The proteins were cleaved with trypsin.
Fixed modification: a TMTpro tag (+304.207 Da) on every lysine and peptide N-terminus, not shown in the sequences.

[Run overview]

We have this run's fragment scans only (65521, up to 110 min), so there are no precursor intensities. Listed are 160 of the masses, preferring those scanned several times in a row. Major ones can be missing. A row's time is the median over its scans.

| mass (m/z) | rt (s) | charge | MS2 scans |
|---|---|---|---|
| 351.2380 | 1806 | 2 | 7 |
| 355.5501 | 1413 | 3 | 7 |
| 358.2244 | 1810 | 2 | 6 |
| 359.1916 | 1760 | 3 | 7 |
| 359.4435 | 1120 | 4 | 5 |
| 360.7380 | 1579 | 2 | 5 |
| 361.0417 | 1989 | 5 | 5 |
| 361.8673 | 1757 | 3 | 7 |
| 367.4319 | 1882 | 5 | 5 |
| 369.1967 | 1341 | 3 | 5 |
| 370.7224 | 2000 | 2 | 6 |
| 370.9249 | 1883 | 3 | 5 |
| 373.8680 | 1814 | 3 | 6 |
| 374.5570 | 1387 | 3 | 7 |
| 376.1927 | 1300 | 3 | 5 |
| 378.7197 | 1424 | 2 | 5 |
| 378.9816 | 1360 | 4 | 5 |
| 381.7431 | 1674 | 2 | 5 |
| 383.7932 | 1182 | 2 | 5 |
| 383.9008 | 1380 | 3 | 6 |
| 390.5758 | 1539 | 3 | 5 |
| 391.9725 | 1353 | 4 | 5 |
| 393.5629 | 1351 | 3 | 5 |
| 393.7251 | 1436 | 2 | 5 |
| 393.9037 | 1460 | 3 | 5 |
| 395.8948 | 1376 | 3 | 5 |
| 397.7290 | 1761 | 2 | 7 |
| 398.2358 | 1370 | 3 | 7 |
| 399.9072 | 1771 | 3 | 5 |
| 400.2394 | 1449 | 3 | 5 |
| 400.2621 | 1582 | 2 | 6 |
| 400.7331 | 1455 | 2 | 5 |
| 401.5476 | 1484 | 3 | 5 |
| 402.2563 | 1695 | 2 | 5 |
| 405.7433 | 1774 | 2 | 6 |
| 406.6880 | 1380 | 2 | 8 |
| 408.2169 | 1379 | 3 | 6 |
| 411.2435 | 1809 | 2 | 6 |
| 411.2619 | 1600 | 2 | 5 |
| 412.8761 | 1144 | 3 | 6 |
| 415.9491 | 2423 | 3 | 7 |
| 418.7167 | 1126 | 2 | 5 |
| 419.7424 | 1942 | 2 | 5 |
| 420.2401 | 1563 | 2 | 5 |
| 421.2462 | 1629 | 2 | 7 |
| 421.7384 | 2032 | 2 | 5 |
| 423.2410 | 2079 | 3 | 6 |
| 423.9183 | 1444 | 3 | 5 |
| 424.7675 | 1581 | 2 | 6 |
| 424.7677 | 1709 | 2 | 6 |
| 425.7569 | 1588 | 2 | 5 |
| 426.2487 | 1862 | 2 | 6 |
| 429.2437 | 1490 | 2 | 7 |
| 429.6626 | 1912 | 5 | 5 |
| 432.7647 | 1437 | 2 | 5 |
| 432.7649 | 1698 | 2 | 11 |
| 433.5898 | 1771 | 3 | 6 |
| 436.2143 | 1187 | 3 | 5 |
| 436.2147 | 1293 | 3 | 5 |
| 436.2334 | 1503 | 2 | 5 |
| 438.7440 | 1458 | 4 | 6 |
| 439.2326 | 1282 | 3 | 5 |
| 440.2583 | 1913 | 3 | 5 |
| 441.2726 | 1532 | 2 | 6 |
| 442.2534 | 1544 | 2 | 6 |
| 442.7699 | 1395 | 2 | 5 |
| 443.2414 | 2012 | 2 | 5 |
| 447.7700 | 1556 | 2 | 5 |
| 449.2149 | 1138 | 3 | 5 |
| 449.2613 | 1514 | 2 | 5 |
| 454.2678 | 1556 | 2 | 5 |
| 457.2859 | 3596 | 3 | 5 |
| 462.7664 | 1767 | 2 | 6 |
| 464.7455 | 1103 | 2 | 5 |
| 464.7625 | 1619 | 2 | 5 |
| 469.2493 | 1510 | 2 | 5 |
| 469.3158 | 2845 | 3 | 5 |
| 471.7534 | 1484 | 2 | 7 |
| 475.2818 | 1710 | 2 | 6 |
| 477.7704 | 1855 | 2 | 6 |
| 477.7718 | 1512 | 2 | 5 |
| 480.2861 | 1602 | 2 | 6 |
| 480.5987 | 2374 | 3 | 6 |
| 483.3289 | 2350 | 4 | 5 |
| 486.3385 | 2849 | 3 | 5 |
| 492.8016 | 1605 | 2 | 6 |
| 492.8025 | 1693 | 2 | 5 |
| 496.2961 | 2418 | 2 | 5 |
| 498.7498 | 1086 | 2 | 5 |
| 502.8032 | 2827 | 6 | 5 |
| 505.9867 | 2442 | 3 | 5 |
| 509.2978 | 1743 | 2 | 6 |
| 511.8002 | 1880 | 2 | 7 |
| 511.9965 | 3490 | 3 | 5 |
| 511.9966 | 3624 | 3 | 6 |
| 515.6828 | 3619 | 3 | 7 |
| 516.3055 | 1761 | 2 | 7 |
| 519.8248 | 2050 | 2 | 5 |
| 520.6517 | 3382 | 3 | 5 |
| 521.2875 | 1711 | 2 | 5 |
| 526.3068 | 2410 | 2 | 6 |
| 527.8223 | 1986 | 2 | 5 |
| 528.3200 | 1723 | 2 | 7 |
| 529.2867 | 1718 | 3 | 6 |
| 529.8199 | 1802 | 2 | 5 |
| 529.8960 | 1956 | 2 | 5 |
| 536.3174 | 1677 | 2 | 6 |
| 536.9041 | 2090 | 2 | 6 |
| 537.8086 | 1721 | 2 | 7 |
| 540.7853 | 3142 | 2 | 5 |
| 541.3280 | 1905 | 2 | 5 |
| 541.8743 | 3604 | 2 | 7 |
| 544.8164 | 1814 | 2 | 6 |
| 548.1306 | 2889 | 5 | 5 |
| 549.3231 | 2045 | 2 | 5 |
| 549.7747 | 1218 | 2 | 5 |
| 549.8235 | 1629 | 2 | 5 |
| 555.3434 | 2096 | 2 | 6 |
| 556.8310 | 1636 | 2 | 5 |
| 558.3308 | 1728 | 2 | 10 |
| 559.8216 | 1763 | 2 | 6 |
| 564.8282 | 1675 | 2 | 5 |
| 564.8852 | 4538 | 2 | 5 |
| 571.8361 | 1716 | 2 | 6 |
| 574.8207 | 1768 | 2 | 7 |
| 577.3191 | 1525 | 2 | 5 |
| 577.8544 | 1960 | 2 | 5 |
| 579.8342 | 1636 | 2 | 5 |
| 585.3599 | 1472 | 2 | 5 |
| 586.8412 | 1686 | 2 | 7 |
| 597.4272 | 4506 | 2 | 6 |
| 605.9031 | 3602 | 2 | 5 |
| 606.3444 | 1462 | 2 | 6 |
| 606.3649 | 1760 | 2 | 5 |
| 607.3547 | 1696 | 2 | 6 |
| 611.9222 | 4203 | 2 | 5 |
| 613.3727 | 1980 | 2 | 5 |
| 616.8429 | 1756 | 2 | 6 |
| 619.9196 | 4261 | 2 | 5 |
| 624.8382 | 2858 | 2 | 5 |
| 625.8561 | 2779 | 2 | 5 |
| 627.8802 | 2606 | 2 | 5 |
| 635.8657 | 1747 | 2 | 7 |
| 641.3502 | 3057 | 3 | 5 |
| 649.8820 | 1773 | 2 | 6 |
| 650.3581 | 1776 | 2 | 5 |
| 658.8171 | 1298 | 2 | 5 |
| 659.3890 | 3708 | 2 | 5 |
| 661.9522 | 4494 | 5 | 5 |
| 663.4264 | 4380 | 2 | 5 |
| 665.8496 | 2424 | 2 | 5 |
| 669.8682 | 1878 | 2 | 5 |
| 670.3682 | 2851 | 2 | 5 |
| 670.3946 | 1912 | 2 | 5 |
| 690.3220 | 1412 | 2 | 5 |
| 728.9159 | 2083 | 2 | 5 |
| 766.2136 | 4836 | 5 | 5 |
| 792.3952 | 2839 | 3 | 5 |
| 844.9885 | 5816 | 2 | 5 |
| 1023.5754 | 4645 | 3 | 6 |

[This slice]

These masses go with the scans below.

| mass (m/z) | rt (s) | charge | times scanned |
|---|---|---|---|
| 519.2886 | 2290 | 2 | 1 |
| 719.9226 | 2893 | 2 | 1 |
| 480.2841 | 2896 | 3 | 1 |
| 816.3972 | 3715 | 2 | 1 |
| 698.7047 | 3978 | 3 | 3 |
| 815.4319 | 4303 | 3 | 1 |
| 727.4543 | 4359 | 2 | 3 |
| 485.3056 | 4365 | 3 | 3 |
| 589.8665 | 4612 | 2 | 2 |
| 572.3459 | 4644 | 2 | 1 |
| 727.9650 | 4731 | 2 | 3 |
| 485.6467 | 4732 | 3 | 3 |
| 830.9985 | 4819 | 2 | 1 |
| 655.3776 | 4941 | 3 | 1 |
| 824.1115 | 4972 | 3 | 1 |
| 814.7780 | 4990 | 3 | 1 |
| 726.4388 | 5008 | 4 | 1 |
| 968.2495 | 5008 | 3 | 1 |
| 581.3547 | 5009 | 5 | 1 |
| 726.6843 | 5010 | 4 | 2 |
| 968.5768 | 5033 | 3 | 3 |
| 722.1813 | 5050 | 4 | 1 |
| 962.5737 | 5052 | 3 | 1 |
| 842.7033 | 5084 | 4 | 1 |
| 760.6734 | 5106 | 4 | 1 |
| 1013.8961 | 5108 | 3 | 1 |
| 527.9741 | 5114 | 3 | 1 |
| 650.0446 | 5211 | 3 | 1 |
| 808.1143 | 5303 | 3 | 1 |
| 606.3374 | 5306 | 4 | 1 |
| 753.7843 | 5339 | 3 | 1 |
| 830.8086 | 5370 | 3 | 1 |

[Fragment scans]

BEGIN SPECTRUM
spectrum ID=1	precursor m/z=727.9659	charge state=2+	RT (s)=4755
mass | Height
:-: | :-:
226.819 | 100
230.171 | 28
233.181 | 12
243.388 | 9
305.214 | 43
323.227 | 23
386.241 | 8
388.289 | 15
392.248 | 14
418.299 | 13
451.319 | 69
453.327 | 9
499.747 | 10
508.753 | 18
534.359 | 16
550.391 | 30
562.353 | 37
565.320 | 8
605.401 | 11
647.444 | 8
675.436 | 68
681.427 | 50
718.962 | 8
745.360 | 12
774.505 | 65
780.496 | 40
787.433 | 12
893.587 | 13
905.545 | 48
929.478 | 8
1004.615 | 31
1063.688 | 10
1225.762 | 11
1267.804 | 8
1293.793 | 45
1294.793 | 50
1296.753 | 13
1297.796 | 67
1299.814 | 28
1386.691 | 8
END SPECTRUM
Top hit: SGLLVMVK
Match probability: 99%
Explained peaks: 451.319 -> y1 +K, 550.391 -> y2 +V, 681.427 -> y3 +M, 780.496 -> y4 +V, 893.587 -> y5 +L, 1063.688 -> y7 +GL, 392.248 -> b1 +S, 562.353 -> b3 +GL, 675.436 -> b4 +L, 774.505 -> b5 +V, 905.545 -> b6 +M, 1004.615 -> b7 +V, 534.359 -> a3, 647.444 -> a4, 718.962 -> precursor-H2O²⁺, 305.214 -> tag ion

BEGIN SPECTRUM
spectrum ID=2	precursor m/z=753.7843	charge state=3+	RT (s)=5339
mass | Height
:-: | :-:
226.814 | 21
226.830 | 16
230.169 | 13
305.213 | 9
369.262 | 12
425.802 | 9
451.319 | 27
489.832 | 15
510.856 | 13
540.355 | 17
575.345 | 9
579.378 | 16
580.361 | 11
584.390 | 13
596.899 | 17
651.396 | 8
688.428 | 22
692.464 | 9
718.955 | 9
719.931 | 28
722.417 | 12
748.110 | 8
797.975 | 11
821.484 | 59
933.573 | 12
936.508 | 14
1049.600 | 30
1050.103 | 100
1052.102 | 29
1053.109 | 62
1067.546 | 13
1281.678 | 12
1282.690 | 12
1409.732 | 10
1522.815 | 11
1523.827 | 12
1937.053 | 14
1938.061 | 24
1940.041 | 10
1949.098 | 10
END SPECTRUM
Top hit: KLQTLMDVGLTYIR
Match probability: 99%
Explained peaks: 722.417 -> y6, 821.484 -> y7 +V, 936.508 -> y8 +D, 1067.546 -> y9 +M, 1281.678 -> y11 +TL, 1409.732 -> y12 +Q, 1522.815 -> y13 +L, 369.262 -> b1²⁺ +K, 425.802 -> b2²⁺ +L, 489.832 -> b3²⁺ +Q, 540.355 -> b4²⁺ +T, 596.899 -> b5²⁺ +L, 719.931 -> b7²⁺ +MD, 797.975 -> b9²⁺ +VG, 748.110 -> precursor-NH3³⁺, 305.213 -> tag ion, 1282.690 -> y11+i, 1523.827 -> y13+i

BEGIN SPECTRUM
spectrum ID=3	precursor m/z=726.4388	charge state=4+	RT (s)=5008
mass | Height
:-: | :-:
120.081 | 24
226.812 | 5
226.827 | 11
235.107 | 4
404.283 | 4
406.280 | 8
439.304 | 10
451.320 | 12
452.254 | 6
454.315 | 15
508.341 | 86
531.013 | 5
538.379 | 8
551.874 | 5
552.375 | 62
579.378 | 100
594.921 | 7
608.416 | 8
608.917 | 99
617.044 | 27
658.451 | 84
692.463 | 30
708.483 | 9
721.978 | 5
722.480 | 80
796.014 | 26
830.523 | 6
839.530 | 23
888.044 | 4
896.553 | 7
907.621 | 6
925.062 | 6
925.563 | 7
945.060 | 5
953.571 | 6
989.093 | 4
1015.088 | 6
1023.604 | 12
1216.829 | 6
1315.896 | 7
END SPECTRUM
Top hit: VKAPVIVQFSNGGASFIAGK
Match probability: 99%
Explained peaks: 451.320 -> y1 +K, 508.341 -> y2 +G, 579.378 -> y3 +A, 692.463 -> y4 +I, 839.530 -> y5 +F, 404.283 -> b1 +V, 907.621 -> b3 +KA, 454.315 -> b3²⁺, 552.375 -> b5²⁺ +PV, 1216.829 -> b6 +I, 608.917 -> b6²⁺, 1315.896 -> b7 +V, 658.451 -> b7²⁺, 722.480 -> b8²⁺ +Q, 796.014 -> b9²⁺ +F, 896.553 -> b11²⁺ +SN, 925.062 -> b12²⁺ +G, 953.571 -> b13²⁺ +G, 989.093 -> b14²⁺ +A, 830.523 -> b10-H2O²⁺, 888.044 -> b11-NH3²⁺, 945.060 -> b13-NH3²⁺, 1023.604 -> b15-H2O²⁺, 235.107 -> int FS, 120.081 -> imm F, 925.563 -> b12²⁺+i

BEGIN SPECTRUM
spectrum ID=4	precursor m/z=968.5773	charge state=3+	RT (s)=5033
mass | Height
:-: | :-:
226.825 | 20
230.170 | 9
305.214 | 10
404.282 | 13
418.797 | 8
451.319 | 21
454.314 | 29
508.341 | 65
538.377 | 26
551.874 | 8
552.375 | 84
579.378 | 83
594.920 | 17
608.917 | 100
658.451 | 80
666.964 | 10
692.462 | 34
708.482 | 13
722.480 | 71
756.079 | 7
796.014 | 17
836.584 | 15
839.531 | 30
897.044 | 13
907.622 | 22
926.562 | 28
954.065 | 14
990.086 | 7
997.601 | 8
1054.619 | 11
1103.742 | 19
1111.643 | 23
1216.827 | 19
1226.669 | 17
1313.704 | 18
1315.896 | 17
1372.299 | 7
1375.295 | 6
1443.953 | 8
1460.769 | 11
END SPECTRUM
Relative to scan 3, the neutral mass is about 0.98 Da heavier. Recurring here: that scan's b7²⁺, b8²⁺, b9²⁺, y1, y2, y3, y4 and y5. Shifted by that mass, divided by the ion's charge: that scan's b11²⁺ to 897.044, b13²⁺ to 954.065.
Top hit: VKAPVIVQFSN[+0.9840]GGASFIAGK
Match probability: 99%
Explained peaks: 451.319 -> y1 +K, 508.341 -> y2 +G, 579.378 -> y3 +A, 692.462 -> y4 +I, 839.531 -> y5 +F, 926.562 -> y6 +S, 997.601 -> y7 +A, 1054.619 -> y8 +G, 1111.643 -> y9 +G, 1226.669 -> y10 +N[+0.9840], 1313.704 -> y11 +S, 1460.769 -> y12 +F, 404.282 -> b1 +V, 836.584 -> b2 +K, 418.797 -> b2²⁺, 907.622 -> b3 +A, 454.314 -> b3²⁺, 1103.742 -> b5 +PV, 552.375 -> b5²⁺, 1216.827 -> b6 +I, 608.917 -> b6²⁺, 1315.896 -> b7 +V, 658.451 -> b7²⁺, 1443.953 -> b8 +Q, 722.480 -> b8²⁺, 796.014 -> b9²⁺ +F, 897.044 -> b11²⁺ +SN[+0.9840], 954.065 -> b13²⁺ +GG, 305.214 -> tag ion

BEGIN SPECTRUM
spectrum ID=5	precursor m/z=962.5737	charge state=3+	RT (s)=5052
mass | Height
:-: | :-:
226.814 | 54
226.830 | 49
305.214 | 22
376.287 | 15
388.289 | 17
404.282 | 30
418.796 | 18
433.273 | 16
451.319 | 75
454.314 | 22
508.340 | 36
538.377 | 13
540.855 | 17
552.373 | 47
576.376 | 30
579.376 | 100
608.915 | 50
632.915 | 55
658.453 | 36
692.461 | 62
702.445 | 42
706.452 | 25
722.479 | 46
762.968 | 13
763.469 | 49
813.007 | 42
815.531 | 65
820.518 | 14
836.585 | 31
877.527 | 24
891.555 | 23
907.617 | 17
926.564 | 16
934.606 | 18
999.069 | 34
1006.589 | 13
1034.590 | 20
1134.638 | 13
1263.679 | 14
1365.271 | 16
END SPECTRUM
Compared with scan 3, this peptide measures about 17.03 Da lighter. The peaks in common include scan 3's b5²⁺, b6²⁺, b7²⁺, b8²⁺, y1, y2, y3 and y4.
Top hit: VKAPVIVQFSN[-17.0265]GGASFIAGK
Match probability: 65%
Explained peaks: 451.319 -> y1 +K, 508.340 -> y2 +G, 579.376 -> y3 +A, 692.461 -> y4 +I, 926.564 -> y6 +SF, 404.282 -> b1 +V, 836.585 -> b2 +K, 418.796 -> b2²⁺, 907.617 -> b3 +A, 454.314 -> b3²⁺, 552.373 -> b5²⁺ +PV, 608.915 -> b6²⁺ +I, 658.453 -> b7²⁺ +V, 722.479 -> b8²⁺ +Q, 376.287 -> a1, 305.214 -> tag ion

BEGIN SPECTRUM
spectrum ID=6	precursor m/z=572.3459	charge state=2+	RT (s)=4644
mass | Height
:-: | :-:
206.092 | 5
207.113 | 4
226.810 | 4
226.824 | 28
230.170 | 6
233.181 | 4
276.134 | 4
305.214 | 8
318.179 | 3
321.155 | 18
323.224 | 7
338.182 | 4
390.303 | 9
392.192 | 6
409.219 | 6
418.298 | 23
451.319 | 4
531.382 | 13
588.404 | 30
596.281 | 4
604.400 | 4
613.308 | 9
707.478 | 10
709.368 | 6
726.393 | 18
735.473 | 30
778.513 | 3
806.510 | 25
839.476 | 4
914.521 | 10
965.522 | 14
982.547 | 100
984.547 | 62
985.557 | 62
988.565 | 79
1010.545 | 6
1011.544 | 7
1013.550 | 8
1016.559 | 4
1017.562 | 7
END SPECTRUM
Top hit: LLGFAYR
Match probability: 99%
Explained peaks: 338.182 -> y2 +YR, 409.219 -> y3 +A, 613.308 -> y5 +GF, 726.393 -> y6 +L, 418.298 -> b1 +L, 531.382 -> b2 +L, 588.404 -> b3 +G, 735.473 -> b4 +F, 806.510 -> b5 +A, 321.155 -> y2-NH3, 392.192 -> y3-NH3, 596.281 -> y5-NH3, 709.368 -> y6-NH3, 390.303 -> a1, 707.478 -> a4, 778.513 -> a5, 276.134 -> int GFA, 318.179 -> int LGF, 305.214 -> tag ion

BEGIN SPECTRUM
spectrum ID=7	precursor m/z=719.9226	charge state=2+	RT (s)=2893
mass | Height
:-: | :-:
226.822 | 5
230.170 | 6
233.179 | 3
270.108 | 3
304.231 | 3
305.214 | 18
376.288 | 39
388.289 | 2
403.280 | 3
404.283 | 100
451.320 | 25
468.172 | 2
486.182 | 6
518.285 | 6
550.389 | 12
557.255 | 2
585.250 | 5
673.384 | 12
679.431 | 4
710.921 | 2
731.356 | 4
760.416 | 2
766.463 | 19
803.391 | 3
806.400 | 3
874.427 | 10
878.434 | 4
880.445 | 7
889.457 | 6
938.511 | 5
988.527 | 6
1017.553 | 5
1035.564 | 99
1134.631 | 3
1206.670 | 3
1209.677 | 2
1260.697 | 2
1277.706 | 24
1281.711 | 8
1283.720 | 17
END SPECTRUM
Top hit: VPGDSEVK
Match probability: 99%
Explained peaks: 451.320 -> y1 +K, 550.389 -> y2 +V, 679.431 -> y3 +E, 766.463 -> y4 +S, 938.511 -> y6 +GD, 1035.564 -> y7 +P, 518.285 -> y7²⁺, 404.283 -> b1 +V, 673.384 -> b4 +PGD, 760.416 -> b5 +S, 889.457 -> b6 +E, 988.527 -> b7 +V, 1017.553 -> y7-H2O, 376.288 -> a1, 710.921 -> precursor-H2O²⁺, 270.108 -> int PGD, 486.182 -> int PGDSE, 585.250 -> int PGDSEV, 305.214 -> tag ion

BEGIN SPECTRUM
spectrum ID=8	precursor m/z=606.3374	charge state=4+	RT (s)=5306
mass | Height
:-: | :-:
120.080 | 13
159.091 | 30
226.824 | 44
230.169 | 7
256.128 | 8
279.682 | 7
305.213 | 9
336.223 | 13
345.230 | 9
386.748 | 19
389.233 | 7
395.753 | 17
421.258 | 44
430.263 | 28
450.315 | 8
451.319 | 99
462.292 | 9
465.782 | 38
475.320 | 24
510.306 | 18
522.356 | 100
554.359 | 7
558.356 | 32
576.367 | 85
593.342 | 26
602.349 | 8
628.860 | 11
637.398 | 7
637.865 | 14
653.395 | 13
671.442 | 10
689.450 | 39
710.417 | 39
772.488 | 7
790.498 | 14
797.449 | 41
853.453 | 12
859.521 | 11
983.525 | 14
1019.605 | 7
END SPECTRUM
Top hit: GITITSAATTAFWSGMAK
Match probability: 99%
Explained peaks: 451.319 -> y1 +K, 522.356 -> y2 +A, 653.395 -> y3 +M, 710.417 -> y4 +G, 797.449 -> y5 +S, 983.525 -> y6 +W, 475.320 -> b2 +GI, 576.367 -> b3 +T, 689.450 -> b4 +I, 790.498 -> b5 +T, 1019.605 -> b8 +SAA, 558.356 -> b3-H2O, 671.442 -> b4-H2O, 772.488 -> b5-H2O, 859.521 -> b6-H2O, 120.080 -> imm F, 159.091 -> imm W, 305.213 -> tag ion

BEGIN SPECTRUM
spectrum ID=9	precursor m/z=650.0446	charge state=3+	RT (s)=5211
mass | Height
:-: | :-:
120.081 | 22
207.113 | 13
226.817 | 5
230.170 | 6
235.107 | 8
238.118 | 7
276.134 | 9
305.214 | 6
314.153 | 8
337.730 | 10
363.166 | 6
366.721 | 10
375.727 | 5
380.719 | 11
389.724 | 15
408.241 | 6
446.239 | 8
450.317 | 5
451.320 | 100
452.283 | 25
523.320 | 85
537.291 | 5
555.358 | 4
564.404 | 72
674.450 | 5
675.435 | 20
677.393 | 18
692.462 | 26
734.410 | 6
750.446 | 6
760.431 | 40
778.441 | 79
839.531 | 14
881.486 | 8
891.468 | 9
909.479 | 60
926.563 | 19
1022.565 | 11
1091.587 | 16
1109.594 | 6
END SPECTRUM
Top hit: FAPGTMISFQLK
Match probability: 99%
Explained peaks: 451.320 -> y1 +K, 564.404 -> y2 +L, 692.462 -> y3 +Q, 839.531 -> y4 +F, 926.563 -> y5 +S, 452.283 -> b1 +F, 523.320 -> b2 +A, 677.393 -> b4 +PG, 778.441 -> b5 +T, 909.479 -> b6 +M, 1022.565 -> b7 +I, 1109.594 -> b8 +S, 674.450 -> y3-H2O, 675.435 -> y3-NH3, 760.431 -> b5-H2O, 891.468 -> b6-H2O, 1091.587 -> b8-H2O, 750.446 -> a5, 881.486 -> a6, 207.113 -> int SF-CO, 235.107 -> int SF, 276.134 -> int FQ, 363.166 -> int SFQ, 120.081 -> imm F, 305.214 -> tag ion

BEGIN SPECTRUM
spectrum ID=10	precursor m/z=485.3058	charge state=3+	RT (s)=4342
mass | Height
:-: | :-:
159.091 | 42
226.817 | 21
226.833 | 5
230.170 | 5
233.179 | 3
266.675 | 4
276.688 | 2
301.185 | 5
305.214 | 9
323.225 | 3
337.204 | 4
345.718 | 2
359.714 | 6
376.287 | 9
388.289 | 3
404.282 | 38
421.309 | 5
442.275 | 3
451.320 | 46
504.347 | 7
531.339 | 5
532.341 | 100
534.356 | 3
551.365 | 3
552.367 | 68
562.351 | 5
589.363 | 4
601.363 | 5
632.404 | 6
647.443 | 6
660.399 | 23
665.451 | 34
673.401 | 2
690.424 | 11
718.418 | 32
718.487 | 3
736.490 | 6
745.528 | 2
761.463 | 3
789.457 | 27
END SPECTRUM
Top hit: VQWALTK
Match probability: 99%
Explained peaks: 451.320 -> y1 +K, 552.367 -> y2 +T, 276.688 -> y2²⁺, 665.451 -> y3 +L, 736.490 -> y4 +A, 404.282 -> b1 +V, 532.341 -> b2 +Q, 718.418 -> b3 +W, 789.457 -> b4 +A, 534.356 -> y2-H2O, 647.443 -> y3-H2O, 376.287 -> a1, 504.347 -> a2, 690.424 -> a3, 761.463 -> a4, 159.091 -> imm W, 305.214 -> tag ion

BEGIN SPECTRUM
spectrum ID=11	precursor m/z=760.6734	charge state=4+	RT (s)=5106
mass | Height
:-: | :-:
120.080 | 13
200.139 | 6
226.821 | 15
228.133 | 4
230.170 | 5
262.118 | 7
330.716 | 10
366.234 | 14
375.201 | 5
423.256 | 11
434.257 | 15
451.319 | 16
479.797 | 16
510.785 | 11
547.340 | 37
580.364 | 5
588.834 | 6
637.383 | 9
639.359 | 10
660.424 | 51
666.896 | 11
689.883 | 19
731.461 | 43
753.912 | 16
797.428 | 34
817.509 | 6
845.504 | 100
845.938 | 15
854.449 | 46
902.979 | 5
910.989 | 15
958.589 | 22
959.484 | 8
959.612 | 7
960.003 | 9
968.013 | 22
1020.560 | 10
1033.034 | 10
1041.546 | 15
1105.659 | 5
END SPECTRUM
Top hit: EILANIFNLNSQTTRPGTQGEK
Match probability: 99%
Explained peaks: 451.319 -> y1 +K, 580.364 -> y2 +E, 637.383 -> y3 +G, 1020.560 -> y7, 510.785 -> y7²⁺, 588.834 -> y8²⁺ +R, 639.359 -> y9²⁺ +T, 689.883 -> y10²⁺ +T, 753.912 -> y11²⁺ +Q, 797.428 -> y12²⁺ +S, 854.449 -> y13²⁺ +N, 910.989 -> y14²⁺ +L, 968.013 -> y15²⁺ +N, 1041.546 -> y16²⁺ +F, 434.257 -> b1 +E, 547.340 -> b2 +I, 660.424 -> b3 +L, 731.461 -> b4 +A, 845.504 -> b5 +N, 958.589 -> b6 +I, 1105.659 -> b7 +F, 845.938 -> y13-NH3²⁺, 1033.034 -> y16-NH3²⁺, 817.509 -> a5, 200.139 -> int NI-CO, 228.133 -> int NI, 262.118 -> int FN, 375.201 -> int NIF, 120.080 -> imm F

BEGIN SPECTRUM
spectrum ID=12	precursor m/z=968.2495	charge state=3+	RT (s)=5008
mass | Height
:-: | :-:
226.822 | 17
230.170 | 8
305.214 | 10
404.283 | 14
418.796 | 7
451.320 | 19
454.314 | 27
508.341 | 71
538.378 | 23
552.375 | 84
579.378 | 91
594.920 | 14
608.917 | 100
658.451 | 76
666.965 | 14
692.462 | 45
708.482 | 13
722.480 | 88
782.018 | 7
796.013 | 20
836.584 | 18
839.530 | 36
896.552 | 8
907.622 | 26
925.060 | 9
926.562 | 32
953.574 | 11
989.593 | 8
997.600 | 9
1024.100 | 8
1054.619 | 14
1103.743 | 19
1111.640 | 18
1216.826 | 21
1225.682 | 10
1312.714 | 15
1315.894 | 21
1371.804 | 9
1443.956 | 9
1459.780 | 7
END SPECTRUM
Same neutral mass as scan 3, at another charge and at about the same time. Shared peaks include scan 3's b11²⁺, b12²⁺, b13²⁺, y1, y2, y3, y4 and y5.
Top hit: VKAPVIVQFSNGGASFIAGK
Match probability: 99%
Explained peaks: 451.320 -> y1 +K, 508.341 -> y2 +G, 579.378 -> y3 +A, 692.462 -> y4 +I, 839.530 -> y5 +F, 926.562 -> y6 +S, 997.600 -> y7 +A, 1054.619 -> y8 +G, 1111.640 -> y9 +G, 1225.682 -> y10 +N, 1312.714 -> y11 +S, 1459.780 -> y12 +F, 404.283 -> b1 +V, 836.584 -> b2 +K, 418.796 -> b2²⁺, 907.622 -> b3 +A, 454.314 -> b3²⁺, 1103.743 -> b5 +PV, 552.375 -> b5²⁺, 1216.826 -> b6 +I, 608.917 -> b6²⁺, 1315.894 -> b7 +V, 658.451 -> b7²⁺, 1443.956 -> b8 +Q, 722.480 -> b8²⁺, 796.013 -> b9²⁺ +F, 896.552 -> b11²⁺ +SN, 925.060 -> b12²⁺ +G, 953.574 -> b13²⁺ +G, 1024.100 -> b15-NH3²⁺, 305.214 -> tag ion

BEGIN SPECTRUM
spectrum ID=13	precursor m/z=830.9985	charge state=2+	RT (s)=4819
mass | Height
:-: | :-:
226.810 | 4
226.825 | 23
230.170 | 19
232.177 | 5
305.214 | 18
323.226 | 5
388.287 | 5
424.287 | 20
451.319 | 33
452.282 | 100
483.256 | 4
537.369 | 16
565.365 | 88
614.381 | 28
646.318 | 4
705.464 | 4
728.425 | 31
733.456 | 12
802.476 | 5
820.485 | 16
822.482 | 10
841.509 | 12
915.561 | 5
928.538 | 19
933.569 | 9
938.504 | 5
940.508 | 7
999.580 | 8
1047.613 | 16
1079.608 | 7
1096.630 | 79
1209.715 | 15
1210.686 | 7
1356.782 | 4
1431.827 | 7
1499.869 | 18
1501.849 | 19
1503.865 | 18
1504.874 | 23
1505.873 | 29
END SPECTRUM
Top hit: FLPASLNYK
Match probability: 99%
Explained peaks: 451.319 -> y1 +K, 614.381 -> y2 +Y, 728.425 -> y3 +N, 841.509 -> y4 +L, 928.538 -> y5 +S, 999.580 -> y6 +A, 1096.630 -> y7 +P, 1209.715 -> y8 +L, 452.282 -> b1 +F, 565.365 -> b2 +L, 733.456 -> b4 +PA, 820.485 -> b5 +S, 933.569 -> b6 +L, 1047.613 -> b7 +N, 1210.686 -> b8 +Y, 1079.608 -> y7-NH3, 802.476 -> b5-H2O, 915.561 -> b6-H2O, 424.287 -> a1, 537.369 -> a2, 705.464 -> a4, 822.482 -> precursor-NH3²⁺, 483.256 -> int PASLN, 646.318 -> int PASLNY, 305.214 -> tag ion

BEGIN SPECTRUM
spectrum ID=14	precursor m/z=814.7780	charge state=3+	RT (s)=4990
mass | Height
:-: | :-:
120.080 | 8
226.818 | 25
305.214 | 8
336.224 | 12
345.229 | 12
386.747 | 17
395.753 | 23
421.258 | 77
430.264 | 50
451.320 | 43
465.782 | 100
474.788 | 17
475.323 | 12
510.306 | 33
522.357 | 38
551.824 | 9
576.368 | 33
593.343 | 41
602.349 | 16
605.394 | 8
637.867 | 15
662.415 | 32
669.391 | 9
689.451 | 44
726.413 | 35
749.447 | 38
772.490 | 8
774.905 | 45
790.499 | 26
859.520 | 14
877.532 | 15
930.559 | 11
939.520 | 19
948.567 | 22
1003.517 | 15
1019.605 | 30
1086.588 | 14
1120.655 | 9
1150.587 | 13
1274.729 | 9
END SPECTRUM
Relative to scan 8, this peptide measures about 19.99 Da heavier. The peaks in common include that scan's b2, b3, b4, b5, b8, y1 and y2. Moved by the same mass: scan 8's y6 to 1003.517.
Top hit: GITITSAATTAFW[+3.9949]SGM[+15.9949]AK
Match probability: 90%
Explained peaks: 451.320 -> y1 +K, 522.357 -> y2 +A, 669.391 -> y3 +M[+15.9949], 726.413 -> y4 +G, 1003.517 -> y6 +W[+3.9949]S, 1150.587 -> y7 +F, 475.323 -> b2 +GI, 576.368 -> b3 +T, 689.451 -> b4 +I, 790.499 -> b5 +T, 877.532 -> b6 +S, 948.567 -> b7 +A, 1019.605 -> b8 +A, 1120.655 -> b9 +T, 605.394 -> y3-CH4SO, 662.415 -> y4-CH4SO, 749.447 -> y5-CH4SO, 939.520 -> y6-CH4SO, 1086.588 -> y7-CH4SO, 772.490 -> b5-H2O, 859.520 -> b6-H2O, 930.559 -> b7-H2O, 1274.729 -> b11-H2O, 120.080 -> imm F, 305.214 -> tag ion

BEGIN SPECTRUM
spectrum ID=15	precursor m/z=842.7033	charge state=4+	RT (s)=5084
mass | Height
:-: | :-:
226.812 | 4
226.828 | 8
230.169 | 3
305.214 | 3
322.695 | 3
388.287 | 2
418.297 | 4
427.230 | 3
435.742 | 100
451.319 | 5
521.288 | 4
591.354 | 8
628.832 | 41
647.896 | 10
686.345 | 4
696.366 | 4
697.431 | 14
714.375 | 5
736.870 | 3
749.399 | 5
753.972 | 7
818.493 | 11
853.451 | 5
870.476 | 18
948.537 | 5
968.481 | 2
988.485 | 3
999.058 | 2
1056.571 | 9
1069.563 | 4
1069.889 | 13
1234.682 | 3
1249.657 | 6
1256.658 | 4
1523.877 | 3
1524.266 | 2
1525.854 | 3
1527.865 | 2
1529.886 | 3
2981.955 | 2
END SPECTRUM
Top hit: TDLDKLVIEMETN[+0.9840]GTIDPEEAIRR
Match probability: 99%
Explained peaks: 322.695 -> y5²⁺, 870.476 -> y7 +PE, 435.742 -> y7²⁺, 1256.658 -> y11, 628.832 -> y11²⁺, 686.345 -> y12²⁺ +N[+0.9840], 736.870 -> y13²⁺ +T, 521.288 -> b2 +TD, 749.399 -> b4 +LD, 591.354 -> b5²⁺ +K, 647.896 -> b6²⁺ +L, 697.431 -> b7²⁺ +V, 753.972 -> b8²⁺ +I, 818.493 -> b9²⁺ +E, 948.537 -> b11²⁺ +ME, 999.058 -> b12²⁺ +T, 1056.571 -> b13²⁺ +N[+0.9840], 1249.657 -> b17²⁺, 853.451 -> y7-NH3, 427.230 -> y7-NH3²⁺, 968.481 -> y8-NH3, 696.366 -> int PEEAIR, 305.214 -> tag ion

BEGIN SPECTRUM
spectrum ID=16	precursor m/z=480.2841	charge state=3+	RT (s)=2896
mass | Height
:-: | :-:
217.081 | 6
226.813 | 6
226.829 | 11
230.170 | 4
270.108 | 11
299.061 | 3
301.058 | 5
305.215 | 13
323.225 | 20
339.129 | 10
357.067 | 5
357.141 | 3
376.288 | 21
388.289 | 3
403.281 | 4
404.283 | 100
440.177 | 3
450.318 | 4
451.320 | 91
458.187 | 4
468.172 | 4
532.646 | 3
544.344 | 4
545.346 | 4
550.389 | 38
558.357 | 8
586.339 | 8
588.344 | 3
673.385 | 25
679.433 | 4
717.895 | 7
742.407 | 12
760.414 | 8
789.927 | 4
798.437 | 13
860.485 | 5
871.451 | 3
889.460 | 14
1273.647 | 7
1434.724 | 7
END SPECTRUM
Same neutral mass as scan 7, at another charge and at about the same time. Recurring here: that scan's b1, b4, b5, b6, y1, y2 and y3.
Top hit: VPGDSEVK
Match probability: 99%
Explained peaks: 451.320 -> y1 +K, 550.389 -> y2 +V, 679.433 -> y3 +E, 404.283 -> b1 +V, 558.357 -> b3 +PG, 673.385 -> b4 +D, 760.414 -> b5 +S, 889.460 -> b6 +E, 742.407 -> b5-H2O, 871.451 -> b6-H2O, 376.288 -> a1, 217.081 -> int SE, 270.108 -> int PGD, 357.141 -> int PGDS, 305.215 -> tag ion

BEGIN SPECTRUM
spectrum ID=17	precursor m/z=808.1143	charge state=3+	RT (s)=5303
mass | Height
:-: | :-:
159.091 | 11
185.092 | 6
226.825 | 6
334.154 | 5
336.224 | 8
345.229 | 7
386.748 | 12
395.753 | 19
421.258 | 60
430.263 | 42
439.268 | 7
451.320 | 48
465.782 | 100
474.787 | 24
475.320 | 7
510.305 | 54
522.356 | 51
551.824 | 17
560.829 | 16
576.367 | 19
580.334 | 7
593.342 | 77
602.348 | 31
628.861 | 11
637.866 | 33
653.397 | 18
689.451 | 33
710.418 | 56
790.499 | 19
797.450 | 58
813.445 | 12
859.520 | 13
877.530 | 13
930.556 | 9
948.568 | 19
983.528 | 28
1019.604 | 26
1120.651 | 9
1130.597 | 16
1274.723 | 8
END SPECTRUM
Same neutral mass as scan 8, in a different charge state and at about the same time. Shared peaks include that scan's b5, b8, y1, y2, y3, y4, y5 and y6.
Top hit: GITITSAATTAFWSGMAK
Match probability: 99%
Explained peaks: 451.320 -> y1 +K, 522.356 -> y2 +A, 653.397 -> y3 +M, 710.418 -> y4 +G, 797.450 -> y5 +S, 983.528 -> y6 +W, 1130.597 -> y7 +F, 475.320 -> b2 +GI, 576.367 -> b3 +T, 689.451 -> b4 +I, 790.499 -> b5 +T, 877.530 -> b6 +S, 948.568 -> b7 +A, 1019.604 -> b8 +A, 1120.651 -> b9 +T, 859.520 -> b6-H2O, 930.556 -> b7-H2O, 1274.723 -> b11-H2O, 334.154 -> int FW, 159.091 -> imm W

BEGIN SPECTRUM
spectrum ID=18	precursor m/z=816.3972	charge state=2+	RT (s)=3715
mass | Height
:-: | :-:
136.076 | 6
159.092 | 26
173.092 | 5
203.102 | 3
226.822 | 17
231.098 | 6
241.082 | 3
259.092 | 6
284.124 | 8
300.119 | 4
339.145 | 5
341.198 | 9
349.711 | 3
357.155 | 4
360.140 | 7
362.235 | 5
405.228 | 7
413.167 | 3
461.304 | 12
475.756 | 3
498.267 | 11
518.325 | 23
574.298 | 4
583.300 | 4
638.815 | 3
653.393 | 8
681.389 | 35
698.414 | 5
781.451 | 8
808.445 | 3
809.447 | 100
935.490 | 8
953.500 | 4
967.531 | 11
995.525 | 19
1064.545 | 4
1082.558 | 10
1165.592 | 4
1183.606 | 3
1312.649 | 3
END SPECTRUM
Top hit: GVGYQWSTEEAT
Match probability: 99%
Explained peaks: 362.235 -> b1 +G, 461.304 -> b2 +V, 518.325 -> b3 +G, 681.389 -> b4 +Y, 809.447 -> b5 +Q, 995.525 -> b6 +W, 1082.558 -> b7 +S, 1183.606 -> b8 +T, 1312.649 -> b9 +E, 173.092 -> y2-H2O, 1064.545 -> b7-H2O, 1165.592 -> b8-H2O, 653.393 -> a4, 781.451 -> a5, 967.531 -> a6, 203.102 -> int TE-CO, 231.098 -> int TE, 241.082 -> int EE-H2O, 259.092 -> int EE, 360.140 -> int TEE, 136.076 -> imm Y, 159.092 -> imm W

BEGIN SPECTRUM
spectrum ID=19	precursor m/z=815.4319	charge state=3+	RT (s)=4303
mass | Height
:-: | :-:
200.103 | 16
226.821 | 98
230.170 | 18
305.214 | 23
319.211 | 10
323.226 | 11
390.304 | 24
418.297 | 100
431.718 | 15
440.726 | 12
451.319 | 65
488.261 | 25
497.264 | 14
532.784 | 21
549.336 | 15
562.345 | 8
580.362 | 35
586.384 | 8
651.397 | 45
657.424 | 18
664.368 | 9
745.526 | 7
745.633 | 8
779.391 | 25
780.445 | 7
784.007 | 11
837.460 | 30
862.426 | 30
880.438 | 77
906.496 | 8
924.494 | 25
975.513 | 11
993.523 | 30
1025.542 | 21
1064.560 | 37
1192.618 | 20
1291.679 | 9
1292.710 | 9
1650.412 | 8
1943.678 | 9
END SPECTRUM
Top hit: LMDDTIAQVQTSGEAEK
Match probability: 99%
Explained peaks: 451.319 -> y1 +K, 580.362 -> y2 +E, 651.397 -> y3 +A, 780.445 -> y4 +E, 837.460 -> y5 +G, 924.494 -> y6 +S, 1025.542 -> y7 +T, 418.297 -> b1 +L, 549.336 -> b2 +M, 664.368 -> b3 +D, 779.391 -> b4 +D, 880.438 -> b5 +T, 993.523 -> b6 +I, 1064.560 -> b7 +A, 1192.618 -> b8 +Q, 1291.679 -> b9 +V, 862.426 -> b5-H2O, 975.513 -> b6-H2O, 390.304 -> a1, 200.103 -> int AQ, 305.214 -> tag ion

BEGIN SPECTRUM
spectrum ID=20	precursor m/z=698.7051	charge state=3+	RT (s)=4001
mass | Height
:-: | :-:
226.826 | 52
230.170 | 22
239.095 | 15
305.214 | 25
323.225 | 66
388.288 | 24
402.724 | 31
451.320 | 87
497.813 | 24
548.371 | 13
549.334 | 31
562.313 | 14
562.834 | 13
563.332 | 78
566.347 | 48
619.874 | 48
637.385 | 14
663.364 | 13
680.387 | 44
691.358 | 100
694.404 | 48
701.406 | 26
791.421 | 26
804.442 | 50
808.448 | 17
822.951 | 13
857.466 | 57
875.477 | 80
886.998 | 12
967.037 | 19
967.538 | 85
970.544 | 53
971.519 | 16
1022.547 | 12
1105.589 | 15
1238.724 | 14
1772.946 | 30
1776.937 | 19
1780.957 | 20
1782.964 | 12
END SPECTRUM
Top hit: EGAELAFTYQNDK
Match probability: 99%
Explained peaks: 451.320 -> y1 +K, 566.347 -> y2 +D, 680.387 -> y3 +N, 808.448 -> y4 +Q, 971.519 -> y5 +Y, 562.313 -> b3 +EGA, 691.358 -> b4 +E, 804.442 -> b5 +L, 875.477 -> b6 +A, 1022.547 -> b7 +F, 663.364 -> y3-NH3, 791.421 -> y4-NH3, 857.466 -> b6-H2O, 1105.589 -> b8-H2O, 305.214 -> tag ion

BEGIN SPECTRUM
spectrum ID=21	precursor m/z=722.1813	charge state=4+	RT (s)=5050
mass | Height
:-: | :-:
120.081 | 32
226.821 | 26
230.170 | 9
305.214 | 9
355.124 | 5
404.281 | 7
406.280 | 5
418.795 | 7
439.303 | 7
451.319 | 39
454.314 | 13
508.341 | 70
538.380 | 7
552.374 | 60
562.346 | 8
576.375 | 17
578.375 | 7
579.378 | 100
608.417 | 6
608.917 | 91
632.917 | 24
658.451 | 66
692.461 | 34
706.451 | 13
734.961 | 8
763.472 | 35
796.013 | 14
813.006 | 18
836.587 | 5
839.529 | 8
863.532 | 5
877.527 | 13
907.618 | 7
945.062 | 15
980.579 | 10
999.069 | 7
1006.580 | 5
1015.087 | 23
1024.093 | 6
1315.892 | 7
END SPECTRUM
Compared with scan 3, the neutral mass is about 17.03 Da lighter. The peaks in common include scan 3's b7, b7²⁺, b9²⁺, y1, y2, y3, y4 and y5. Shifted by that mass, divided by the ion's charge: scan 3's b13²⁺ to 945.062, b14²⁺ to 980.579.
Top hit: VKAPVIVQFSN[-17.0265]GGASFIAGK
Match probability: 70%
Explained peaks: 451.319 -> y1 +K, 508.341 -> y2 +G, 579.378 -> y3 +A, 692.461 -> y4 +I, 839.529 -> y5 +F, 404.281 -> b1 +V, 836.587 -> b2 +K, 418.795 -> b2²⁺, 907.618 -> b3 +A, 454.314 -> b3²⁺, 552.374 -> b5²⁺ +PV, 608.917 -> b6²⁺ +I, 1315.892 -> b7 +V, 658.451 -> b7²⁺, 796.013 -> b9²⁺ +QF, 945.062 -> b13²⁺, 980.579 -> b14²⁺ +A, 1024.093 -> b15²⁺ +S, 562.346 -> y3-NH3, 1015.087 -> b15-H2O²⁺, 120.081 -> imm F, 305.214 -> tag ion

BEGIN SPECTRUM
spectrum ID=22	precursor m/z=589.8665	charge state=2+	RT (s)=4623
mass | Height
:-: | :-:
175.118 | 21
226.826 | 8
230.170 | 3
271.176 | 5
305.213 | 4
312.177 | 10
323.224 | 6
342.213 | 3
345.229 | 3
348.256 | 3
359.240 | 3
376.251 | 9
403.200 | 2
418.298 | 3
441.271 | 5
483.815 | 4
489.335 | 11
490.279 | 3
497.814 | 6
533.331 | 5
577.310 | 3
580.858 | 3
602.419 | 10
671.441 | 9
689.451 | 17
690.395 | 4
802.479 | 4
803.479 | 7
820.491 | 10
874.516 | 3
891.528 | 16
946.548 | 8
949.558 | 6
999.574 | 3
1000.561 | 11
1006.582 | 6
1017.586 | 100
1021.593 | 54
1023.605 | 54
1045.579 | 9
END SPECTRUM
Top hit: ALLSMAIR
Match probability: 99%
Explained peaks: 175.118 -> y1 +R, 359.240 -> y3 +AI, 490.279 -> y4 +M, 577.310 -> y5 +S, 690.395 -> y6 +L, 803.479 -> y7 +L, 376.251 -> b1 +A, 489.335 -> b2 +L, 602.419 -> b3 +L, 689.451 -> b4 +S, 820.491 -> b5 +M, 891.528 -> b6 +A, 271.176 -> y2-NH3, 342.213 -> y3-NH3, 671.441 -> b4-H2O, 802.479 -> b5-H2O, 348.256 -> a1, 580.858 -> precursor-H2O²⁺, 403.200 -> int LSMA, 305.213 -> tag ion

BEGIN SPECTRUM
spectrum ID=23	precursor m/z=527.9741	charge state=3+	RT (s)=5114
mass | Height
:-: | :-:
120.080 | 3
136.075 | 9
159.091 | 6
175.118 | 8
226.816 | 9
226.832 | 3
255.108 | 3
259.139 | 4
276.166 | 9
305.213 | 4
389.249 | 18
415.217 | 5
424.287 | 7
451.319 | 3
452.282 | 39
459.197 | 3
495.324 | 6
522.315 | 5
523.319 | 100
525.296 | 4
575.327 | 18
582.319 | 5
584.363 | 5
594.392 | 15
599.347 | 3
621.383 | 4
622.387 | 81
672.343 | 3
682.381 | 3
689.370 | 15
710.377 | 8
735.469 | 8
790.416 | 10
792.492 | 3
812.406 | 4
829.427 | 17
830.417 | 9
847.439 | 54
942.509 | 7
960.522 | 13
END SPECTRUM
Top hit: FAVIGTNWITR
Match probability: 99%
Explained peaks: 175.118 -> y1 +R, 276.166 -> y2 +T, 389.249 -> y3 +I, 575.327 -> y4 +W, 689.370 -> y5 +N, 790.416 -> y6 +T, 847.439 -> y7 +G, 960.522 -> y8 +I, 452.282 -> b1 +F, 523.319 -> b2 +A, 622.387 -> b3 +V, 735.469 -> b4 +I, 792.492 -> b5 +G, 259.139 -> y2-NH3, 672.343 -> y5-NH3, 829.427 -> y7-H2O, 830.417 -> y7-NH3, 415.217 -> y7-H2O²⁺, 942.509 -> y8-H2O, 424.287 -> a1, 495.324 -> a2, 594.392 -> a3, 459.197 -> int GTNW, 120.080 -> imm F, 159.091 -> imm W, 305.213 -> tag ion

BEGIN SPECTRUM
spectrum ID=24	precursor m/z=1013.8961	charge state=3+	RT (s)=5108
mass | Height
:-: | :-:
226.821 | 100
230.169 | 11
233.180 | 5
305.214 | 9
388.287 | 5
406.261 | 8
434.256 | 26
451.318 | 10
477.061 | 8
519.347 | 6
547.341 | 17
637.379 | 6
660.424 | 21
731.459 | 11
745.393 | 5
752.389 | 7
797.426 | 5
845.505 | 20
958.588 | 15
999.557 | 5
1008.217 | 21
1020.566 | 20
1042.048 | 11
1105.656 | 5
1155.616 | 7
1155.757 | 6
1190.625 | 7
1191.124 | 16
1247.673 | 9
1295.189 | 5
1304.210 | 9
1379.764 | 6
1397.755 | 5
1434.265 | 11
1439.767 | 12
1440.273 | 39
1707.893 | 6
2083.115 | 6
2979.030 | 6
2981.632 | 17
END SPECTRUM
Same neutral mass as scan 11, at another charge and at about the same time. Shared peaks include that scan's b4, b5, b6, b7, y1, y3, y7 and y12²⁺.
Top hit: EILANIFNLNSQTTRPGTQGEK
Match probability: 99%
Explained peaks: 451.318 -> y1 +K, 637.379 -> y3 +GE, 1020.566 -> y7, 797.426 -> y12²⁺, 1707.893 -> y13 +N, 1190.625 -> y19²⁺, 434.256 -> b1 +E, 547.341 -> b2 +I, 660.424 -> b3 +L, 731.459 -> b4 +A, 845.505 -> b5 +N, 958.588 -> b6 +I, 1105.656 -> b7 +F, 1295.189 -> b21²⁺, 745.393 -> y11-NH3²⁺, 406.261 -> a1, 519.347 -> a2, 1008.217 -> precursor-NH3³⁺, 305.214 -> tag ion, 1191.124 -> y19²⁺+i

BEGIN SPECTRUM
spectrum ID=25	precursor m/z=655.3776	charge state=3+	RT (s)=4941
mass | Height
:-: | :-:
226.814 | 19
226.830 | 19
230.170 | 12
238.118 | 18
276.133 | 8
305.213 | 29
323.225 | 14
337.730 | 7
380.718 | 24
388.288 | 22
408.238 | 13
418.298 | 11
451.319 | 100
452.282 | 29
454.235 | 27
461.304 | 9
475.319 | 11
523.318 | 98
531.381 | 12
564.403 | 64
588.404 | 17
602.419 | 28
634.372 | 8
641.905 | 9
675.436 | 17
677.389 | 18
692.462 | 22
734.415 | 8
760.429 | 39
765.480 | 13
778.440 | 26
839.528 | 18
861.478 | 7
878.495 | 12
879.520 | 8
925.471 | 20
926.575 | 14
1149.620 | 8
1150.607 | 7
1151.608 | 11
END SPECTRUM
Compared with scan 9, this peptide measures about 16.00 Da heavier. Shared peaks include that scan's b1, b2, b4, b5, y1, y2, y3 and y4. Moved by the same mass: that scan's b6 to 925.471.
Top hit: FAPGTM[+15.9949]ISFQLK
Match probability: 99%
Explained peaks: 451.319 -> y1 +K, 564.403 -> y2 +L, 692.462 -> y3 +Q, 839.528 -> y4 +F, 452.282 -> b1 +F, 523.318 -> b2 +A, 677.389 -> b4 +PG, 778.440 -> b5 +T, 925.471 -> b6 +M[+15.9949], 675.436 -> y3-NH3, 760.429 -> b5-H2O, 861.478 -> b6-CH4SO, 276.133 -> int FQ, 305.213 -> tag ion

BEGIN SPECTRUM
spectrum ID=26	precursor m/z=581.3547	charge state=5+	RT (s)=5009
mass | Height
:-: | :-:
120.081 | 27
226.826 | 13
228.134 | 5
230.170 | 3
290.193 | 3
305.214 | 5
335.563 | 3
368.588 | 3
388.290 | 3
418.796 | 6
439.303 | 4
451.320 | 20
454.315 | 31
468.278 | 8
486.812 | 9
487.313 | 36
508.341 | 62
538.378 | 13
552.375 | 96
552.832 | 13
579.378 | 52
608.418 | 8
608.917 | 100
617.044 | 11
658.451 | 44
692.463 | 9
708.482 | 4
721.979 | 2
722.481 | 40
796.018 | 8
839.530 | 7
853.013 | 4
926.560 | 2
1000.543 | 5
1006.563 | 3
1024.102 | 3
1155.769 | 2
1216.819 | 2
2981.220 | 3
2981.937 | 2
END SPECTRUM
Same neutral mass as scan 12, in a different charge state and at about the same time. The peaks in common include scan 12's b8²⁺, b9²⁺, y1, y2, y3, y4, y5 and y6.
Top hit: VKAPVIVQFSNGGASFIAGK
Match probability: 99%
Explained peaks: 451.320 -> y1 +K, 508.341 -> y2 +G, 579.378 -> y3 +A, 290.193 -> y3²⁺, 692.463 -> y4 +I, 839.530 -> y5 +F, 926.560 -> y6 +S, 418.796 -> b2²⁺ +VK, 454.315 -> b3²⁺ +A, 552.375 -> b5²⁺ +PV, 1216.819 -> b6 +I, 608.917 -> b6²⁺, 658.451 -> b7²⁺ +V, 722.481 -> b8²⁺ +Q, 796.018 -> b9²⁺ +F, 1024.102 -> b15-NH3²⁺, 228.134 -> int VQ, 120.081 -> imm F, 305.214 -> tag ion

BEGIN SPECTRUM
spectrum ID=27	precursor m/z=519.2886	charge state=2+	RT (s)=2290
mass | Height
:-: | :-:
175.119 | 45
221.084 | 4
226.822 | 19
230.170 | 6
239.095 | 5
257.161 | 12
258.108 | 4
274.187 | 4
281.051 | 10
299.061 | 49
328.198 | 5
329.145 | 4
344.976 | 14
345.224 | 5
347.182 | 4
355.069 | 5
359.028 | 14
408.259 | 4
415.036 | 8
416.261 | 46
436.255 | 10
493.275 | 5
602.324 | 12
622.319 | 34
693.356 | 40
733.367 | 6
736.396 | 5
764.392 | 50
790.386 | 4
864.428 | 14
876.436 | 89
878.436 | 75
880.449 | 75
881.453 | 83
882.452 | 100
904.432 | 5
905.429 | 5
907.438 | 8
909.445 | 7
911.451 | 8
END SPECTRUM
Top hit: MGEAAVR
Match probability: 99%
Explained peaks: 175.119 -> y1 +R, 274.187 -> y2 +V, 345.224 -> y3 +A, 416.261 -> y4 +A, 602.324 -> y6 +GE, 436.255 -> b1 +M, 493.275 -> b2 +G, 622.319 -> b3 +E, 693.356 -> b4 +A, 764.392 -> b5 +A, 257.161 -> y2-NH3, 328.198 -> y3-NH3, 408.259 -> a1, 736.396 -> a5, 258.108 -> int GEA, 329.145 -> int GEAA

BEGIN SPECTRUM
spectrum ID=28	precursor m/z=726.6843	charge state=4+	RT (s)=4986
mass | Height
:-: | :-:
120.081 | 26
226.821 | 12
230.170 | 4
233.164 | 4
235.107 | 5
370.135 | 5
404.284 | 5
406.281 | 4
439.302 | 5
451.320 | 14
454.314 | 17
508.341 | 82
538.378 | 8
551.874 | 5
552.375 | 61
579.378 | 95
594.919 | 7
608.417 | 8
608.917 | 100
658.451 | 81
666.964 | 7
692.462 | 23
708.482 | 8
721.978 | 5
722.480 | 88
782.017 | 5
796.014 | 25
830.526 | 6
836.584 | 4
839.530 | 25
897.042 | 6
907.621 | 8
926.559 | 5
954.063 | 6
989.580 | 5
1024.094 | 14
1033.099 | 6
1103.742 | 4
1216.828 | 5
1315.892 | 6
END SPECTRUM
Same neutral mass as scan 4, at another charge. Shared peaks include scan 4's b11²⁺, b13²⁺, y1, y2, y3, y4, y5 and y6.
Top hit: VKAPVIVQFSN[+0.9840]GGASFIAGK
Match probability: 95%
Explained peaks: 451.320 -> y1 +K, 508.341 -> y2 +G, 579.378 -> y3 +A, 692.462 -> y4 +I, 839.530 -> y5 +F, 926.559 -> y6 +S, 404.284 -> b1 +V, 836.584 -> b2 +K, 907.621 -> b3 +A, 454.314 -> b3²⁺, 1103.742 -> b5 +PV, 552.375 -> b5²⁺, 1216.828 -> b6 +I, 608.917 -> b6²⁺, 1315.892 -> b7 +V, 658.451 -> b7²⁺, 722.480 -> b8²⁺ +Q, 796.014 -> b9²⁺ +F, 897.042 -> b11²⁺ +SN[+0.9840], 954.063 -> b13²⁺ +GG, 989.580 -> b14²⁺ +A, 1033.099 -> b15²⁺ +S, 830.526 -> b10-H2O²⁺, 1024.094 -> b15-H2O²⁺, 235.107 -> int FS, 120.081 -> imm F

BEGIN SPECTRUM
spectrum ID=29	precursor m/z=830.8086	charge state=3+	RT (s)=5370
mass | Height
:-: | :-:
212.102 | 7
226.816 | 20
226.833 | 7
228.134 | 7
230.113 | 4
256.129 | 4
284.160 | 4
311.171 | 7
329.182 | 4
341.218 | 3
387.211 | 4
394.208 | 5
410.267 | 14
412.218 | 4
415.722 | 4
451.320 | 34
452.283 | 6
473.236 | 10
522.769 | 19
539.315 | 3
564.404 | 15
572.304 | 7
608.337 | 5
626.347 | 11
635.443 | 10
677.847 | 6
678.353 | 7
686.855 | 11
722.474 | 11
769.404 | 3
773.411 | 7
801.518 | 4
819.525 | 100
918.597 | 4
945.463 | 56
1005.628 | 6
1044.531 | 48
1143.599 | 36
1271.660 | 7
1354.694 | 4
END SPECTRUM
Top hit: FSSFGDVVQTLSVPSAIK
Match probability: 99%
Explained peaks: 451.320 -> y1 +K, 564.404 -> y2 +I, 635.443 -> y3 +A, 722.474 -> y4 +S, 819.525 -> y5 +P, 410.267 -> y5²⁺, 918.597 -> y6 +V, 1005.628 -> y7 +S, 452.283 -> b1 +F, 539.315 -> b2 +S, 626.347 -> b3 +S, 773.411 -> b4 +F, 945.463 -> b6 +GD, 1044.531 -> b7 +V, 1143.599 -> b8 +V, 1271.660 -> b9 +Q, 801.518 -> y5-H2O, 608.337 -> b3-H2O, 1354.694 -> b10-H2O, 212.102 -> int QT-H2O, 228.134 -> int VQ, 230.113 -> int QT, 256.129 -> int PSA, 284.160 -> int SVP, 311.171 -> int VQT-H2O, 329.182 -> int VQT

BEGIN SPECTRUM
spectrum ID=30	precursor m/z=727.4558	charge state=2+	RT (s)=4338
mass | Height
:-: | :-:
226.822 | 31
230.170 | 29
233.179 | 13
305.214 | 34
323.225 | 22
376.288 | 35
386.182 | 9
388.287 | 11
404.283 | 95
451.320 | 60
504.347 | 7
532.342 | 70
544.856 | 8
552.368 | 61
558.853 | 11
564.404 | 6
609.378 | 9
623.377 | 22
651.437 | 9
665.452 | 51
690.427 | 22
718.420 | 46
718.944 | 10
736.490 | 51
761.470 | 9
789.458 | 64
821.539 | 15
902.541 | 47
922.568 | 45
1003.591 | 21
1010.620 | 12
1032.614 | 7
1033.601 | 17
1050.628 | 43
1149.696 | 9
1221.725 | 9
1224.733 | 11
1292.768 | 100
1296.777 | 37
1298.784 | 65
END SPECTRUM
Same neutral mass as scan 10, in a different charge state and at about the same time. The peaks in common include scan 10's b1, b2, b3, b4, y1, y2, y3 and y4.
Top hit: VQWALTK
Match probability: 99%
Explained peaks: 451.320 -> y1 +K, 552.368 -> y2 +T, 665.452 -> y3 +L, 736.490 -> y4 +A, 922.568 -> y5 +W, 1050.628 -> y6 +Q, 404.283 -> b1 +V, 532.342 -> b2 +Q, 718.420 -> b3 +W, 789.458 -> b4 +A, 902.541 -> b5 +L, 1003.591 -> b6 +T, 1032.614 -> y6-H2O, 1033.601 -> y6-NH3, 376.288 -> a1, 504.347 -> a2, 690.427 -> a3, 718.944 -> precursor-NH3²⁺, 386.182 -> int QWA, 305.214 -> tag ion

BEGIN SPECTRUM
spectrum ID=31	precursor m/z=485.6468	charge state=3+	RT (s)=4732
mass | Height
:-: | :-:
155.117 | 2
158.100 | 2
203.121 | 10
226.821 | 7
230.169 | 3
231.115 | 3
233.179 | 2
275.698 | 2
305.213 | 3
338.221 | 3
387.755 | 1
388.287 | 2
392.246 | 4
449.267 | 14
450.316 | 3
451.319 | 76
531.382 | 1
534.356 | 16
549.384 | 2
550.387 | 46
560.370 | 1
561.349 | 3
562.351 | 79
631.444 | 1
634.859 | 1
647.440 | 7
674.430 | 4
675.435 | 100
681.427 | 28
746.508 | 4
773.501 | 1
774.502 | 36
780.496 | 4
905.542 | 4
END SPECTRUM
Same neutral mass as scan 1, at another charge and at about the same time. Recurring here: that scan's b3, b4, b5, b6, y1, y2, y3 and y4.
Top hit: SGLLVMVK
Match probability: 99%
Explained peaks: 451.319 -> y1 +K, 550.387 -> y2 +V, 275.698 -> y2²⁺, 681.427 -> y3 +M, 780.496 -> y4 +V, 392.246 -> b1 +S, 449.267 -> b2 +G, 562.351 -> b3 +L, 675.435 -> b4 +L, 774.502 -> b5 +V, 905.542 -> b6 +M, 534.356 -> a3, 647.440 -> a4, 746.508 -> a5, 203.121 -> int VM-CO, 231.115 -> int VM, 305.213 -> tag ion

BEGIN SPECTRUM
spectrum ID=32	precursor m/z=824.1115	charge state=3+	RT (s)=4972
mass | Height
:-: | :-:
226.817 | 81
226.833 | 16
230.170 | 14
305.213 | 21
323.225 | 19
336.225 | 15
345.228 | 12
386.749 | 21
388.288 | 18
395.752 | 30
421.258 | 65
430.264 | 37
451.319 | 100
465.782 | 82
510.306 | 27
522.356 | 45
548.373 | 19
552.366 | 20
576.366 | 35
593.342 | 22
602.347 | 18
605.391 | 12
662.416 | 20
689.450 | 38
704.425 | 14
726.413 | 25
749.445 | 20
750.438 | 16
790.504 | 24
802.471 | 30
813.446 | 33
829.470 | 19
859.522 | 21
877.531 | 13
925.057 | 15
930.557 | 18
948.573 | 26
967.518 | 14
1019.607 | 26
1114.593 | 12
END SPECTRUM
Compared with scan 14, this peptide measures about 28.00 Da heavier. Recurring here: scan 14's b4, b5, b6, b7, b8, y1, y2 and y4.
Top hit: GITITSAATTAFW[+31.9898]SGM[+15.9949]AK
Match probability: 85%
Explained peaks: 451.319 -> y1 +K, 522.356 -> y2 +A, 726.413 -> y4 +GM[+15.9949], 813.446 -> y5 +S, 576.366 -> b3 +GIT, 689.450 -> b4 +I, 790.504 -> b5 +T, 877.531 -> b6 +S, 948.573 -> b7 +A, 1019.607 -> b8 +A, 605.391 -> y3-CH4SO, 662.416 -> y4-CH4SO, 749.445 -> y5-CH4SO, 967.518 -> y6-CH4SO, 859.522 -> b6-H2O, 930.557 -> b7-H2O, 548.373 -> a3, 305.213 -> tag ion

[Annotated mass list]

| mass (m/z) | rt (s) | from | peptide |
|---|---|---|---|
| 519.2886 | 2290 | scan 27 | MGEAAVR |
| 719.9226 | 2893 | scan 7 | VPGDSEVK |
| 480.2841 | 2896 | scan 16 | VPGDSEVK |
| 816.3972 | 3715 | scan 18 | GVGYQWSTEEAT |
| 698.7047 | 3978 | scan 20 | EGAELAFTYQNDK |
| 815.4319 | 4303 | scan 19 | LMDDTIAQVQTSGEAEK |
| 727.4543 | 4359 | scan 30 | VQWALTK |
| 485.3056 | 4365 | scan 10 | VQWALTK |
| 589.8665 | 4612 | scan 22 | ALLSMAIR |
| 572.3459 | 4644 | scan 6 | LLGFAYR |
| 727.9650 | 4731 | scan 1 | SGLLVMVK |
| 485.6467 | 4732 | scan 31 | SGLLVMVK |
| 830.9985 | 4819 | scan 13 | FLPASLNYK |
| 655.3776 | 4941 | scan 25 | FAPGTM[+15.9949]ISFQLK |
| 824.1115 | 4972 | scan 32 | GITITSAATTAFW[+31.9898]SGM[+15.9949]AK |
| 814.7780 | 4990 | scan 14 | GITITSAATTAFW[+3.9949]SGM[+15.9949]AK |
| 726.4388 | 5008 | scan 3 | VKAPVIVQFSNGGASFIAGK |
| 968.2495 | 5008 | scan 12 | VKAPVIVQFSNGGASFIAGK |
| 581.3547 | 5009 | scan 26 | VKAPVIVQFSNGGASFIAGK |
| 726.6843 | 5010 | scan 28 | VKAPVIVQFSN[+0.9840]GGASFIAGK |
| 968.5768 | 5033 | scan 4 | VKAPVIVQFSN[+0.9840]GGASFIAGK |
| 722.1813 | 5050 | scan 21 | VKAPVIVQFSN[-17.0265]GGASFIAGK (uncertain) |
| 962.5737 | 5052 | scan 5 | VKAPVIVQFSN[-17.0265]GGASFIAGK (uncertain) |
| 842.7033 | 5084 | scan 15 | TDLDKLVIEMETN[+0.9840]GTIDPEEAIRR |
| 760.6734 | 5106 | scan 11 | EILANIFNLNSQTTRPGTQGEK |
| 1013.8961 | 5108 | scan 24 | EILANIFNLNSQTTRPGTQGEK |
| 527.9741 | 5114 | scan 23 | FAVIGTNWITR |
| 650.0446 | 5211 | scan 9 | FAPGTMISFQLK |
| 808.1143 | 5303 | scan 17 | GITITSAATTAFWSGMAK |
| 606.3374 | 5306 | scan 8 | GITITSAATTAFWSGMAK |
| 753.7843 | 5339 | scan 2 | KLQTLMDVGLTYIR |
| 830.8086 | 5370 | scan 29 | FSSFGDVVQTLSVPSAIK |